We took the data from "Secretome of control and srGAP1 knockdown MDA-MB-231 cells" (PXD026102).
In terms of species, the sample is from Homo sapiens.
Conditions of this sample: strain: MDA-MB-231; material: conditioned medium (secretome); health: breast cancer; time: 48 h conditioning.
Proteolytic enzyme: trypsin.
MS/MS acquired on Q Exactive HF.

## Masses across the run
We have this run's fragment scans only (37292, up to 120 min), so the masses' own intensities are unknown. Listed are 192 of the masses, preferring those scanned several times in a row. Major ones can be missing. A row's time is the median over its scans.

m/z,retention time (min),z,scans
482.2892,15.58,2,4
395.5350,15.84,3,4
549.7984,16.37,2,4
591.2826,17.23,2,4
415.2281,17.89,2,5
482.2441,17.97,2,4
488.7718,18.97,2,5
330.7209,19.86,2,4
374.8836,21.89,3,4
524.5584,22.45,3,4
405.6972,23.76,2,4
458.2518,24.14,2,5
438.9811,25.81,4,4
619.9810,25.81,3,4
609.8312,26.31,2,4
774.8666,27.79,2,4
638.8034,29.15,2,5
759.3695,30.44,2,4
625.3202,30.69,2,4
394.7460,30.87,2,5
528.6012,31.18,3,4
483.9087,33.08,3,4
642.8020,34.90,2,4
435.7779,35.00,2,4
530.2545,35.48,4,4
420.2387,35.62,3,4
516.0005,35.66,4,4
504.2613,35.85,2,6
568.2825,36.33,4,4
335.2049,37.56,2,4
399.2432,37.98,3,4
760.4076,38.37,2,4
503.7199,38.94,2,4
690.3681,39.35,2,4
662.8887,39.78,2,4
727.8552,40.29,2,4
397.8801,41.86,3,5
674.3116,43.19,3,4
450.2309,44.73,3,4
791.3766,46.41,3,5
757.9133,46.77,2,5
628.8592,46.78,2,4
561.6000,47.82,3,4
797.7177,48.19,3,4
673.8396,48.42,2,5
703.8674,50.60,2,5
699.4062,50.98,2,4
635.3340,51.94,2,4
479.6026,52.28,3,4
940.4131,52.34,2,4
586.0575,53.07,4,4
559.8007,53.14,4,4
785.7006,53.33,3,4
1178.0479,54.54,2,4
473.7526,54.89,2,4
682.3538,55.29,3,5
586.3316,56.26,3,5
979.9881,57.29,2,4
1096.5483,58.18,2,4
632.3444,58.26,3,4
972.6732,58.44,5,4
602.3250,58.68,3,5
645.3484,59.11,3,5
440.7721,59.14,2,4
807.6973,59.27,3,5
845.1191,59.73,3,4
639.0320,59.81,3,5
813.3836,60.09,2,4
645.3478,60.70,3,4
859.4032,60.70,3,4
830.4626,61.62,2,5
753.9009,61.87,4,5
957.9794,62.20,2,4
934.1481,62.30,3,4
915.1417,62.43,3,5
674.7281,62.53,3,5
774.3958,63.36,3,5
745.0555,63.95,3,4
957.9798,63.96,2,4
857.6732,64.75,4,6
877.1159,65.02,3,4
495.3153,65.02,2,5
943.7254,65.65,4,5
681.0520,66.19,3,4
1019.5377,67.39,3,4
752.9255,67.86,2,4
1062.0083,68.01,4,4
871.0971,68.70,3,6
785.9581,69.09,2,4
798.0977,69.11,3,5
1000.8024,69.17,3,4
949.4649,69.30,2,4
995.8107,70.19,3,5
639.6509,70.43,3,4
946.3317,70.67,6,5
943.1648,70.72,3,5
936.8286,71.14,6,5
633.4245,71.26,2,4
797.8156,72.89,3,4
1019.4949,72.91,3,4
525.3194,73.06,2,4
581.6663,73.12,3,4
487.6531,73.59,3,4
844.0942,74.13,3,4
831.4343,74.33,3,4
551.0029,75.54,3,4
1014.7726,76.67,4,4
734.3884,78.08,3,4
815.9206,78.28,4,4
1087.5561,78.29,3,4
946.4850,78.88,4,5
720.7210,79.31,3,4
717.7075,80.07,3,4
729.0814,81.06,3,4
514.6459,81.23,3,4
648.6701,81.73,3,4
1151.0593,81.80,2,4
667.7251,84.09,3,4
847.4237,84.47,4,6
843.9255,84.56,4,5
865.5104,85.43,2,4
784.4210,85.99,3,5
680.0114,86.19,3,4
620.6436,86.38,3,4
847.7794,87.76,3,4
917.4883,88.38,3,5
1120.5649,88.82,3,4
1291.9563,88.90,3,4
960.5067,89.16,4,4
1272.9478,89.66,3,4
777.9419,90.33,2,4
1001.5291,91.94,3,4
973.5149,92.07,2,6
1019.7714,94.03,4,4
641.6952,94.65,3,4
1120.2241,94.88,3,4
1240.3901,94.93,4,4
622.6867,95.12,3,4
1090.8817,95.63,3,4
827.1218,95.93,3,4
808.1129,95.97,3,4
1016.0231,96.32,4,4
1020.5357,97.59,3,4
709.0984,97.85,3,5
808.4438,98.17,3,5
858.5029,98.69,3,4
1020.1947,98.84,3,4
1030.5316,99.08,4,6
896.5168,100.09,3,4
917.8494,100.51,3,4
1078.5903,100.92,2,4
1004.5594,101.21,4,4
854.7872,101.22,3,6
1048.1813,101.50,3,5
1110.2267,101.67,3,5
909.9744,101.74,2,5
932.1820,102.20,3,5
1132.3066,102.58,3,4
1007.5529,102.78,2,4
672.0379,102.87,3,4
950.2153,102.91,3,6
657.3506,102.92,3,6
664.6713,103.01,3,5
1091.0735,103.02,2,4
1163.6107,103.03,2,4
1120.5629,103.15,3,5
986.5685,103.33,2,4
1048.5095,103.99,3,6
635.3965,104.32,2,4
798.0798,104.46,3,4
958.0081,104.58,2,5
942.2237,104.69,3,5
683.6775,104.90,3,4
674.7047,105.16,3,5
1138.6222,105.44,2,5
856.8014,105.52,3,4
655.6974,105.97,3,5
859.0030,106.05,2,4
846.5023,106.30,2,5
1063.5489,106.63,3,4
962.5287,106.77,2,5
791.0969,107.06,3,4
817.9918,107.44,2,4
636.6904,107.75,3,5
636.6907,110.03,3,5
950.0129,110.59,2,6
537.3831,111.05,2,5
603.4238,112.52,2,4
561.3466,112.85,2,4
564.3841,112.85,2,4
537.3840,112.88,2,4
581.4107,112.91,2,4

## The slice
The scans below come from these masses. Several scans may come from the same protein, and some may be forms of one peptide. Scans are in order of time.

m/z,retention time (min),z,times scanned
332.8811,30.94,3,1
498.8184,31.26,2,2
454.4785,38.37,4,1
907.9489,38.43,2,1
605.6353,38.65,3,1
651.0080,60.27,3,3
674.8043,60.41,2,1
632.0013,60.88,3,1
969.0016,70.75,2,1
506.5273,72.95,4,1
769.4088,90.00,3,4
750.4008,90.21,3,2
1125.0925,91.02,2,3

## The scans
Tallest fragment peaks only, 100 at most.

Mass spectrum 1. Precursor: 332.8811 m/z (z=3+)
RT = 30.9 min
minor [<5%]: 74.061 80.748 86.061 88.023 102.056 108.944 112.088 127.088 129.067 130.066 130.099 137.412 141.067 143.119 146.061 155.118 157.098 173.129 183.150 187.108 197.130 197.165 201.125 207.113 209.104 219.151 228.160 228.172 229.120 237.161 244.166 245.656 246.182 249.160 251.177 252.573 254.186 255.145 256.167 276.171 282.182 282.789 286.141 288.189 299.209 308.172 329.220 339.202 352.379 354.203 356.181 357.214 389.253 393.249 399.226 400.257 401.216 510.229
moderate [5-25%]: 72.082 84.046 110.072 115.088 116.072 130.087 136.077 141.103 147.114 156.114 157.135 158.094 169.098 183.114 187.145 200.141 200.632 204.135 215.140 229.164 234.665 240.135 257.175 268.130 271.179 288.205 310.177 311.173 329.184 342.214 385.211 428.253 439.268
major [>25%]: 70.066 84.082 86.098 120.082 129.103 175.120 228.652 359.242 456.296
Peptide matches: {"AKEVLPAIR": "99%"}
Protein: Sulfhydryl oxidase 1 (QSOX1, O00391)
Peak assignments:
  175.120 y1
  288.205 y2
  359.242 y3
  456.296 y4
  228.652 y4++
  200.141 b2
  329.184 b3
  428.253 b4
  158.094 y1-NH3
  271.179 y2-NH3
  342.214 y3-NH3
  439.268 y4-NH3
  183.114 b2-NH3
  311.173 b3-H2O
  400.257 a4
  141.103 int PA-CO
  169.098 int PA
  201.125 int EV-CO
  229.120 int EV
  282.182 int LPA
  339.202 int KEV-H2O
  357.214 int KEV
  70.066 imm P
  72.082 imm V
  84.046 imm E-H2O
  84.082 imm K-NH3
  86.098 imm L/I
  102.056 imm E
  112.088 imm R-NH3

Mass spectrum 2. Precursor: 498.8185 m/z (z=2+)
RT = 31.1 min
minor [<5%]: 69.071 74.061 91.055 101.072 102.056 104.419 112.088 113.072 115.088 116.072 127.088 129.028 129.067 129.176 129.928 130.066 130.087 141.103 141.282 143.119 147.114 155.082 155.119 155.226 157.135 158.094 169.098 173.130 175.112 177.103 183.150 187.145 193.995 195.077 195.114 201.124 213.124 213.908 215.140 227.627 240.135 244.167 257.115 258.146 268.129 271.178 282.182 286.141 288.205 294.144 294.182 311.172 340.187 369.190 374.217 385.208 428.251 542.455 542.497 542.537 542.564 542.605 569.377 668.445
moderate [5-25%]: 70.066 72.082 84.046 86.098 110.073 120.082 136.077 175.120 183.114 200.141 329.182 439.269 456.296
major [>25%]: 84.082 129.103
Same neutral mass as scan 1, in a different charge state and at about the same time. Shared peaks include that scan's b2, b3, b4, y1, y2 and y4.
Peptide matches: {"AKEVLPAIR": "99%"}
Protein: Sulfhydryl oxidase 1 (QSOX1, O00391)
Peak assignments:
  175.120 y1
  288.205 y2
  456.296 y4
  569.377 y5
  668.445 y6
  200.141 b2
  329.182 b3
  428.251 b4
  158.094 y1-NH3
  271.178 y2-NH3
  439.269 y4-NH3
  183.114 b2-NH3
  311.172 b3-H2O
  282.182 int LPA
  70.066 imm P
  72.082 imm V
  84.046 imm E-H2O
  84.082 imm K-NH3
  86.098 imm L/I
  102.056 imm E
  112.088 imm R-NH3

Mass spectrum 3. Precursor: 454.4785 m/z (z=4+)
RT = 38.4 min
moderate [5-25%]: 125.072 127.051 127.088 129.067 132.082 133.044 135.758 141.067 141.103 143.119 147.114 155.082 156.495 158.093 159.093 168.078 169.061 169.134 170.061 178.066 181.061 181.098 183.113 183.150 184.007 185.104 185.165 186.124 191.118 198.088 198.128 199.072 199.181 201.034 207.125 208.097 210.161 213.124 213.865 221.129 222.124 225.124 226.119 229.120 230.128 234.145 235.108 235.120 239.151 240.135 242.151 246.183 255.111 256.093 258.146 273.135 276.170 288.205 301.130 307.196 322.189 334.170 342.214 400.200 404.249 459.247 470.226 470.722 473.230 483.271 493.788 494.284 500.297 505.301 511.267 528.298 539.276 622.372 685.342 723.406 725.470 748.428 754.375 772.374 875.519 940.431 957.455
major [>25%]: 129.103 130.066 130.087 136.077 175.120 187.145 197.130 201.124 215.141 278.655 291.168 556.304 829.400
Peptide matches: {"KVNWIGC(cam)QGSEPHFR": "99%"}
Protein: Sulfhydryl oxidase 1 (QSOX1, O00391)
Peak assignments:
  175.120 y1
  322.189 y2
  459.247 y3
  230.128 y3++
  556.304 y4
  278.655 y4++
  685.342 y5
  229.120 y5+++
  772.374 y6
  829.400 y7
  957.455 y8
  342.214 b3
  528.298 b4
  158.093 y1-NH3
  539.276 y4-NH3
  334.170 y5-H2O++
  754.375 y6-H2O
  940.431 y8-NH3
  470.226 y8-H2O++
  470.722 y8-NH3++
  210.161 b2-H2O
  511.267 b4-NH3
  500.297 a4
  400.200 int VNW
  133.044 imm C(cam)
  159.093 imm W
Apparently also in the isolation window: ELIQKELTIGSK (3+, m/z 453.61): y1 147.114, y2 234.145, y3 291.168, y4 404.249, y5 505.301, y8 875.519

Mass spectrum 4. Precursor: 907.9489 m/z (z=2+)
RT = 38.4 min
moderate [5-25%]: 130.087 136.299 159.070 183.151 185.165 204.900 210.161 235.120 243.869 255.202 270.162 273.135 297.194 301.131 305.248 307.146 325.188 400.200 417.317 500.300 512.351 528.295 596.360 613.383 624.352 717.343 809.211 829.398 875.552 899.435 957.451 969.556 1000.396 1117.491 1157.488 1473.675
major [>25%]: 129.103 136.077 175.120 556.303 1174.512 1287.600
Same neutral mass as scan 3, at another charge and at about the same time. The peaks in common include that scan's b4, y1, y4, y7 and y8.
Peptide matches: {"KVNWIGC(cam)QGSEPHFR": "99%"}
Protein: Sulfhydryl oxidase 1 (QSOX1, O00391)
Peak assignments:
  175.120 y1
  556.303 y4
  829.398 y7
  957.451 y8
  1117.491 y9
  1174.512 y10
  1287.600 y11
  1473.675 y12
  528.295 b4
  1157.488 y10-NH3
  210.161 b2-H2O
  325.188 b3-NH3
  624.352 b5-NH3
  500.300 a4
  899.435 parent-NH3++
  235.120 int PH
  273.135 int NW-CO
  301.131 int NW
  400.200 int VNW

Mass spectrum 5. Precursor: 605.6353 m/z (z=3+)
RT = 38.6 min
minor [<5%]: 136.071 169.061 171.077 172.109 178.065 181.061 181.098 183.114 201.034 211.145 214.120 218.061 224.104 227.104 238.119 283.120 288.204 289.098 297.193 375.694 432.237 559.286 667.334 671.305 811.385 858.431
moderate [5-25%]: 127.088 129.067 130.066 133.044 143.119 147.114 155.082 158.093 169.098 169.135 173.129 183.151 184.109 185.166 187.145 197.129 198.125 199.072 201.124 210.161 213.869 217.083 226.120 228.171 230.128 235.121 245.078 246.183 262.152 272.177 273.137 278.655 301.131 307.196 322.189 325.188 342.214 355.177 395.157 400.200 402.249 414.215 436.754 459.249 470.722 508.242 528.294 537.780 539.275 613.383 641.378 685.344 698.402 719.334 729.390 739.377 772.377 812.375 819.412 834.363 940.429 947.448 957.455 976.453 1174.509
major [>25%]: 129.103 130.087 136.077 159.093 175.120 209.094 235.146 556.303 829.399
Same neutral mass as scan 3, at another charge and at about the same time. The peaks in common include scan 3's y3, y3++, y4, y4++, y5, y6, y7 and y8.
Peptide matches: {"KVNWIGC(cam)QGSEPHFR": "99%"}
Protein: Sulfhydryl oxidase 1 (QSOX1, O00391)
Peak assignments:
  175.120 y1
  322.189 y2
  459.249 y3
  230.128 y3++
  556.303 y4
  278.655 y4++
  685.344 y5
  772.377 y6
  829.399 y7
  957.455 y8
  1174.509 y10
  228.171 b2
  342.214 b3
  528.294 b4
  641.378 b5
  698.402 b6
  858.431 b7
  158.093 y1-NH3
  539.275 y4-NH3
  667.334 y5-H2O
  811.385 y7-H2O
  812.375 y7-NH3
  940.429 y8-NH3
  470.722 y8-NH3++
  210.161 b2-H2O
  211.145 b2-NH3
  325.188 b3-NH3
  613.383 a5
  400.200 int VNW
  414.215 int NWI
  133.044 imm C(cam)
  159.093 imm W

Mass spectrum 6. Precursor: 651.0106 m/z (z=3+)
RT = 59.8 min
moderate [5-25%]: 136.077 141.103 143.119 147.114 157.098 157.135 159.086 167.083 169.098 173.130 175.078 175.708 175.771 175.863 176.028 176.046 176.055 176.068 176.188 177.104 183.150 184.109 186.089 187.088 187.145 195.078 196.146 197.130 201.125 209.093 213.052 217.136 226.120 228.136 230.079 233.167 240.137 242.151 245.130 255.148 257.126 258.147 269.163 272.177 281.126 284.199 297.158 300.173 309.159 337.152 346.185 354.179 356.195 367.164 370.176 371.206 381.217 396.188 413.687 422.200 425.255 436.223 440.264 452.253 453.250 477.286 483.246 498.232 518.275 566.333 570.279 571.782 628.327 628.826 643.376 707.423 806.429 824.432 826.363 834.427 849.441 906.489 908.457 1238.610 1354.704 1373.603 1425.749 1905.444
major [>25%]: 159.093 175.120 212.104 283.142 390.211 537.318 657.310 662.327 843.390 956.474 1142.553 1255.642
Peptide matches: {"VGSPNAAVLWLWSSH(cam)NR": "55%"}
Protein: Sulfhydryl oxidase 1 (QSOX1, O00391), if the peptide is right
Peak assignments:
  175.120 y1
  483.246 y3
  570.279 y4
  657.310 y5
  843.390 y6
  422.200 y6++
  956.474 y7
  1142.553 y8
  571.782 y8++
  1255.642 y9
  628.327 y9++
  1354.704 y10
  1425.749 y11
  157.098 b2
  826.363 y6-NH3
  413.687 y6-NH3++
  1238.610 y9-NH3
  226.120 b3-H2O
  242.151 int AAV
  257.126 int NAA
  283.142 int PNA
  284.199 int AVL
  354.179 int PNAA
  356.195 int NAAV
  370.176 int SPNA
  453.250 int PNAAV
  566.333 int PNAAVL
  159.093 imm W
  628.826 y9++ iso1

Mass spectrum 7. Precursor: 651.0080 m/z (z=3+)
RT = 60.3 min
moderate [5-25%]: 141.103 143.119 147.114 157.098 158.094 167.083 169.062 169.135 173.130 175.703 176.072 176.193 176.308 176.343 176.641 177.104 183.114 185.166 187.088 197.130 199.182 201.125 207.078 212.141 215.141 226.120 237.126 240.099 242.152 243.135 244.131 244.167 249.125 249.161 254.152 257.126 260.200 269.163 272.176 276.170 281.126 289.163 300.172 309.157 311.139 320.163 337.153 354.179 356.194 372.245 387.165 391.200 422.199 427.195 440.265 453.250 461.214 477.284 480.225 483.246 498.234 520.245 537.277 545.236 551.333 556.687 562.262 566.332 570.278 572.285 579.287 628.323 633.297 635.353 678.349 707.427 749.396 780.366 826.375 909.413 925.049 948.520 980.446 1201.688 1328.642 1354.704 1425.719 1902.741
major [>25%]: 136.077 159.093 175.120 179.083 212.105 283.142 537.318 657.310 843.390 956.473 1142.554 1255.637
Peptide matches: {"VGSPNAAVLWLWSSH(cam)NR": "90%"}
Protein: Sulfhydryl oxidase 1 (QSOX1, O00391)
Peak assignments:
  175.120 y1
  289.163 y2
  483.246 y3
  570.278 y4
  657.310 y5
  843.390 y6
  422.199 y6++
  956.473 y7
  1142.554 y8
  1255.637 y9
  628.323 y9++
  1354.704 y10
  157.098 b2
  244.131 b3
  158.094 y1-NH3
  226.120 b3-H2O
  579.287 b7-H2O
  242.152 int AAV
  257.126 int NAA
  283.142 int PNA
  354.179 int PNAA
  356.194 int NAAV
  453.250 int PNAAV
  566.332 int PNAAVL
  159.093 imm W

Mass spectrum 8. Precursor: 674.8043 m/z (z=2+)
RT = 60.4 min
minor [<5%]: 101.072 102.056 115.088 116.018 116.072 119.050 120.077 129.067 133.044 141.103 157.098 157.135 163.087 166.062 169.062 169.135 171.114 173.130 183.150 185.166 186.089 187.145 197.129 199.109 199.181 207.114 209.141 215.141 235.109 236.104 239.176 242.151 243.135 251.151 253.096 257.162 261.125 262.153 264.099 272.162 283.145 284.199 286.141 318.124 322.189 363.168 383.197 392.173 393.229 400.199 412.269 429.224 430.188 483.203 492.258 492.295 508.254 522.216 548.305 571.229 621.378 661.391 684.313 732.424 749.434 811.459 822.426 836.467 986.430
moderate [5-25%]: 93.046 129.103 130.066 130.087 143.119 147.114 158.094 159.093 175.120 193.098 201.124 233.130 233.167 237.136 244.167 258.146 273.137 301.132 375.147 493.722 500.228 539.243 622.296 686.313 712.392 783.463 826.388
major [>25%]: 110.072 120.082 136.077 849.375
Peptide matches: {"(carb)-GYVHYFFGC(cam)R": "80%"}
Protein: Sulfhydryl oxidase 1 (QSOX1, O00391), if the peptide is right
Peak assignments:
  175.120 y1
  392.173 y3
  539.243 y4
  686.313 y5
  849.375 y6
  986.430 y7
  493.722 y7++
  264.099 b2
  363.168 b3
  500.228 b4
  158.094 y1-NH3
  318.124 y2-NH3
  375.147 y3-NH3
  522.216 y4-NH3
  236.104 a2
  209.141 int VH-CO
  237.136 int VH
  273.137 int HY-CO
  301.132 int HY
  400.199 int YVH
  110.072 imm H
  120.082 imm F
  133.044 imm C(cam)
  136.077 imm Y

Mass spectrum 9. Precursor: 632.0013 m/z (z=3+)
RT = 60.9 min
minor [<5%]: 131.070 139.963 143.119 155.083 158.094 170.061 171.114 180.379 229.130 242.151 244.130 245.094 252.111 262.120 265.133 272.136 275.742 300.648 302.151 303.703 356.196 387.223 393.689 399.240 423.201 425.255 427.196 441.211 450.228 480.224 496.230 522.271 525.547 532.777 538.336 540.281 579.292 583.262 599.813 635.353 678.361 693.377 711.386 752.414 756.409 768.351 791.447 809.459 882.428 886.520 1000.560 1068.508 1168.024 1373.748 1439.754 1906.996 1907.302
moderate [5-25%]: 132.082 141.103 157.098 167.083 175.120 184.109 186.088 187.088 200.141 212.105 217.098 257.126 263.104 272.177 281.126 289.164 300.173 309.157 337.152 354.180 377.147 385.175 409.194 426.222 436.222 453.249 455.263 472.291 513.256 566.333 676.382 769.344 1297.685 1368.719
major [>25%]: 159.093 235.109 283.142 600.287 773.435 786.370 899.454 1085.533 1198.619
Compared with scan 7, this peptide measures about 57.02 Da lighter. Shared peaks include that scan's b2, b3, y1 and y2. Moved by the same mass, divided by the ion's charge: that scan's y3 to 426.222, y4 to 513.256, y5 to 600.287, y6 to 786.370, y6++ to 393.689.
Peptide matches: {"VGSPNAAVLWLWSSHNR": "99%"}
Protein: Sulfhydryl oxidase 1 (QSOX1, O00391)
Peak assignments:
  175.120 y1
  289.164 y2
  426.222 y3
  513.256 y4
  600.287 y5
  300.648 y5++
  786.370 y6
  393.689 y6++
  899.454 y7
  450.228 y7++
  1085.533 y8
  1198.619 y9
  599.813 y9++
  1297.685 y10
  1368.719 y11
  1439.754 y12
  157.098 b2
  244.130 b3
  809.459 b9
  158.094 y1-NH3
  272.136 y2-NH3
  409.194 y3-NH3
  496.230 y4-NH3
  583.262 y5-NH3
  768.351 y6-H2O
  769.344 y6-NH3
  385.175 y6-NH3++
  882.428 y7-NH3
  1068.508 y8-NH3
  711.386 y12-H2O++
  579.292 b7-H2O
  678.361 b8-H2O
  791.447 b9-H2O
  143.119 int AV-CO
  171.114 int AV
  184.109 int PN-CO
  186.088 int NA
  212.105 int PN
  242.151 int AAV
  252.111 int HN
  257.126 int NAA
  272.177 int LW-CO
  283.142 int PNA
  300.173 int LW
  354.180 int PNAA
  356.196 int NAAV
  399.240 int VLW
  453.249 int PNAAV
  566.333 int PNAAVL
  159.093 imm W
Apparently also in the isolation window: DFNIPGFPTVR (2+, m/z 631.84): b2 263.104, b3 377.147, y4 472.291, y6 676.382, y7 773.435, y8 886.520, y9 1000.560

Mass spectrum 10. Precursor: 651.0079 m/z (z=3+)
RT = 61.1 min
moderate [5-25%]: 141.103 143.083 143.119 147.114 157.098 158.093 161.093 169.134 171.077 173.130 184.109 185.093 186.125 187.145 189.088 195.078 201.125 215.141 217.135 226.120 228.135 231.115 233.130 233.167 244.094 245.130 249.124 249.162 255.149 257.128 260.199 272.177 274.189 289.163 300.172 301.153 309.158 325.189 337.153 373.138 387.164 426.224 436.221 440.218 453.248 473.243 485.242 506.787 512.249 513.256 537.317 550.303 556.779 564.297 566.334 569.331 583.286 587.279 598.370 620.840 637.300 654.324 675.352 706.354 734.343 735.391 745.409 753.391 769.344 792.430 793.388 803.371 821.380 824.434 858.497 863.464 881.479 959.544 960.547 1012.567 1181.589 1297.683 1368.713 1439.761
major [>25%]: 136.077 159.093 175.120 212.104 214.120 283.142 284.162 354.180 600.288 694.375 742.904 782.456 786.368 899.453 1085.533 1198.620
Against scan 9, the neutral mass is about 57.02 Da heavier. The peaks in common include scan 9's y5, y6, y7, y8, y9, y10, y11 and y12. Shifted by that mass: scan 9's b2 to 214.120, b3 to 301.153.
Peptide matches: {"(cam)-VGSPNAAVLWLWSSHNR": "85%"}
Protein: Sulfhydryl oxidase 1 (QSOX1, O00391)
Peak assignments:
  175.120 y1
  289.163 y2
  426.224 y3
  513.256 y4
  257.128 y4++
  600.288 y5
  786.368 y6
  899.453 y7
  1085.533 y8
  1198.620 y9
  1297.683 y10
  1368.713 y11
  1439.761 y12
  157.098 b1
  214.120 b2
  301.153 b3
  512.249 b5
  583.286 b6
  654.324 b7
  753.391 b8
  158.093 y1-NH3
  769.344 y6-NH3
  1181.589 y9-NH3
  283.142 b3-H2O
  637.300 b7-NH3
  186.125 a2
  354.180 int PNAA
  453.248 int PNAAV
  566.334 int PNAAVL
  159.093 imm W

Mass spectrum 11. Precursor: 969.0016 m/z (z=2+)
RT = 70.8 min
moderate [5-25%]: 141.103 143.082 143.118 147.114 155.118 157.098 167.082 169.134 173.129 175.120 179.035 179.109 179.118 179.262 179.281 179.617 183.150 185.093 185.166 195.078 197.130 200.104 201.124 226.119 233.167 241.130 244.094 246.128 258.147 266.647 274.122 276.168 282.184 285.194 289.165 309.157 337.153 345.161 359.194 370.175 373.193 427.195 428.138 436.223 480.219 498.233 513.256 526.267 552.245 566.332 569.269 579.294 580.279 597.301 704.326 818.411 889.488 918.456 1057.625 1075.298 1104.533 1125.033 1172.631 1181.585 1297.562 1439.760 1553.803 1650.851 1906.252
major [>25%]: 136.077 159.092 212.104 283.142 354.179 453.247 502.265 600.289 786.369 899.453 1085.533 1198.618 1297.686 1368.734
Against scan 10, this peptide measures about 14.01 Da lighter. The peaks in common include that scan's y5, y6, y7, y8, y9, y10, y11 and y12. Shifted by that mass: scan 10's b1 to 143.082, b2 to 200.104, b5 to 498.233, b6 to 569.269.
Peptide matches: {"(carb)-VGSPNAAVLWLWSSHNR": "80%"}
Protein: Sulfhydryl oxidase 1 (QSOX1, O00391), if the peptide is right
Peak assignments:
  175.120 y1
  289.165 y2
  513.256 y4
  600.289 y5
  786.369 y6
  899.453 y7
  1085.533 y8
  1198.618 y9
  1297.686 y10
  1368.734 y11
  1439.760 y12
  1553.803 y13
  1650.851 y14
  143.082 b1
  200.104 b2
  498.233 b5
  569.269 b6
  1181.585 y9-NH3
  480.219 b5-H2O
  552.245 b6-NH3
  157.098 int SP-CO
  167.082 int SP-H2O
  185.093 int SP
  212.104 int PN
  274.122 int WS
  283.142 int PNA
  354.179 int PNAA
  370.175 int SPNA
  453.247 int PNAAV
  566.332 int PNAAVL
  159.092 imm W

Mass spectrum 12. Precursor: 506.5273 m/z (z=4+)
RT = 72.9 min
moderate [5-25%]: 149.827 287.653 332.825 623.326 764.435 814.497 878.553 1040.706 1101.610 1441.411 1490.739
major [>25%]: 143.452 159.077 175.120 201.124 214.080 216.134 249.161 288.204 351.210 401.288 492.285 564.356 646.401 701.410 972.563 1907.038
Peptide matches: {"SKIYMADLESALHYILR": "99%"}
Protein: Sulfhydryl oxidase 1 (QSOX1, O00391)
Peak assignments:
  175.120 y1
  288.204 y2
  401.288 y3
  564.356 y4
  701.410 y5
  351.210 y5++
  814.497 y6
  972.563 y8
  1101.610 y9
  216.134 b2
  492.285 b4
  623.326 b5
  159.077 int SA

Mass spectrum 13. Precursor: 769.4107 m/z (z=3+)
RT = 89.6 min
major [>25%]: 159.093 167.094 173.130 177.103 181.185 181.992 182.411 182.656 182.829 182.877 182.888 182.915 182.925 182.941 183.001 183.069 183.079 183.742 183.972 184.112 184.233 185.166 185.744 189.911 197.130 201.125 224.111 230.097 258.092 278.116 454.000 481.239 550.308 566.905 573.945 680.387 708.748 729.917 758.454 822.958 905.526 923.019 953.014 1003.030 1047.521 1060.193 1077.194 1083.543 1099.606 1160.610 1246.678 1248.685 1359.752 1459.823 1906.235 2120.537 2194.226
Peptide matches: {"GFPC(cam)SLWVLFH(cam)FLTVQAAR": "90%"}
Protein: Sulfhydryl oxidase 1 (QSOX1, O00391)
Peak assignments:
  758.454 y7
  905.526 y8
  1099.606 y9
  550.308 y9++
  1246.678 y10
  1359.752 y11
  680.387 y11++
  729.917 y12++
  822.958 y13++
  923.019 y15++
  1003.030 y16++
  177.103 a2
  159.093 imm W

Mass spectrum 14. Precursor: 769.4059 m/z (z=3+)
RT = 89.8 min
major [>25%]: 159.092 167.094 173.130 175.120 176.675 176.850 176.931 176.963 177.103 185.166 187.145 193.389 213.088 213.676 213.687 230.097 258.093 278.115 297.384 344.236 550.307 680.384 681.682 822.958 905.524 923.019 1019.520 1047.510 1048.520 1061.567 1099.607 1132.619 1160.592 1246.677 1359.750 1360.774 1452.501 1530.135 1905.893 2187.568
Peptide matches: {"GFPC(cam)SLWVLFH(cam)FLTVQAAR": "40%"}
Protein: Sulfhydryl oxidase 1 (QSOX1, O00391), if the peptide is right
Peak assignments:
  175.120 y1
  905.524 y8
  1099.607 y9
  550.307 y9++
  1246.677 y10
  1359.750 y11
  680.384 y11++
  822.958 y13++
  923.019 y15++
  177.103 a2
  159.092 imm W

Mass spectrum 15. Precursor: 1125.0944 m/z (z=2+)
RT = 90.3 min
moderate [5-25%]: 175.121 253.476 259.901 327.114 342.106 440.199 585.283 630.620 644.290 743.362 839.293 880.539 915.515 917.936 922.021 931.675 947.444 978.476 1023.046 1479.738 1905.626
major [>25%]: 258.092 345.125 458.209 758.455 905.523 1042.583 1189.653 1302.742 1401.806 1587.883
Relative to scan 13, the neutral mass is about 57.04 Da lighter. Recurring here: that scan's y7 and y8. Moved by the same mass: that scan's y9 to 1042.583, y10 to 1189.653, y11 to 1302.742.
Peptide matches: {"GFPC(cam)SLWVLFHFLTVQAAR": "99%"}
Protein: Sulfhydryl oxidase 1 (QSOX1, O00391)
Peak assignments:
  175.121 y1
  758.455 y7
  905.523 y8
  1042.583 y9
  1189.653 y10
  1302.742 y11
  1401.806 y12
  1587.883 y13
  1023.046 y17++
  947.444 b8
  644.290 b6-H2O
  258.092 int PC(cam)
  327.114 int PC(cam)S-H2O
  345.125 int PC(cam)S
  458.209 int PC(cam)SL
  743.362 int PC(cam)SLWV

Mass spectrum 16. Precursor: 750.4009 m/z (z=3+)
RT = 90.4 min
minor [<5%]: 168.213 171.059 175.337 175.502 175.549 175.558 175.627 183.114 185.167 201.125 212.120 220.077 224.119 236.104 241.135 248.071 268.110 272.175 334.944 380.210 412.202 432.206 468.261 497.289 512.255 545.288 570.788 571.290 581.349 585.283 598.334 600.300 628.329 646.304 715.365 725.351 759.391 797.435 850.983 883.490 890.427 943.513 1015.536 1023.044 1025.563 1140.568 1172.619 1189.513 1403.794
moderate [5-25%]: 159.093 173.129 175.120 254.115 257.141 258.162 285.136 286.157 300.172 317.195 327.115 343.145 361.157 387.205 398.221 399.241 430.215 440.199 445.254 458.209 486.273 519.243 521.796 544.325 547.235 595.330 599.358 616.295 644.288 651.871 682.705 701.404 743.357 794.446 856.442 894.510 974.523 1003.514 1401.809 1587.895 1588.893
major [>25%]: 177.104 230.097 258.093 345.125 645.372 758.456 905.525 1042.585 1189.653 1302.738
Same neutral mass as scan 15, at another charge and at about the same time. Recurring here: scan 15's y7, y8, y9, y10, y11, y12, y13 and y17++.
Peptide matches: {"GFPC(cam)SLWVLFHFLTVQAAR": "99%"}
Protein: Sulfhydryl oxidase 1 (QSOX1, O00391)
Peak assignments:
  175.120 y1
  317.195 y3
  445.254 y4
  544.325 y5
  645.372 y6
  758.456 y7
  905.525 y8
  1042.585 y9
  521.796 y9++
  1189.653 y10
  595.330 y10++
  1302.738 y11
  651.871 y11++
  1401.809 y12
  701.404 y12++
  1587.895 y13
  794.446 y13++
  850.983 y14++
  894.510 y15++
  974.523 y16++
  1023.044 y17++
  300.172 y3-NH3
  1025.563 y9-NH3
  1172.619 y10-NH3
  644.288 b6-H2O
  177.104 a2
  173.129 int SL-CO
  183.114 int SL-H2O
  201.125 int SL
  220.077 int C(cam)S-CO
  230.097 int PC(cam)-CO
  248.071 int C(cam)S
  257.141 int FH-CO
  258.093 int PC(cam)
  258.162 int WV-CO
  285.136 int FH
  286.157 int WV
  327.115 int PC(cam)S-H2O
  343.145 int C(cam)SL-H2O
  345.125 int PC(cam)S
  361.157 int C(cam)SL
  387.205 int SLW
  398.221 int LFH
  399.241 int LWV
  432.206 int FHF
  458.209 int PC(cam)SL
  486.273 int SLWV
  497.289 int VLFH
  545.288 int LFHF
  547.235 int C(cam)SLW
  743.357 int PC(cam)SLWV
  159.093 imm W
  1588.893 y13 iso1

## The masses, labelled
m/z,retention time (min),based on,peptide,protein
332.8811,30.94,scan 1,AKEVLPAIR,QSOX1
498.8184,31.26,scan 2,AKEVLPAIR,QSOX1
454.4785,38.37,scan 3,KVNWIGC(cam)QGSEPHFR,QSOX1
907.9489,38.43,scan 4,KVNWIGC(cam)QGSEPHFR,QSOX1
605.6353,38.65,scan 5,KVNWIGC(cam)QGSEPHFR,QSOX1
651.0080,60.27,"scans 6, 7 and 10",VGSPNAAVLWLWSSH(cam)NR,QSOX1
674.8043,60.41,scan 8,(carb)-GYVHYFFGC(cam)R (uncertain),"QSOX1, if the peptide is right"
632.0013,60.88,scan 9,VGSPNAAVLWLWSSHNR,QSOX1
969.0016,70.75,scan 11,(carb)-VGSPNAAVLWLWSSHNR (uncertain),"QSOX1, if the peptide is right"
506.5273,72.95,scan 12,SKIYMADLESALHYILR,QSOX1
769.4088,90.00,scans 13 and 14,GFPC(cam)SLWVLFH(cam)FLTVQAAR,QSOX1
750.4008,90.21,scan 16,GFPC(cam)SLWVLFHFLTVQAAR,QSOX1
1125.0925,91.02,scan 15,GFPC(cam)SLWVLFHFLTVQAAR,QSOX1

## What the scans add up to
- Scans 1, 2, 3, 4, 5, 7, 9, 10, 12, 13, 15 and 16: 5 peptides of Sulfhydryl oxidase 1 (QSOX1, O00391). These scans cover residues 297-313, 387-420, 432-440 and 467-483 of its 747 residues. Scans 6, 8, 11 and 14 may belong here too.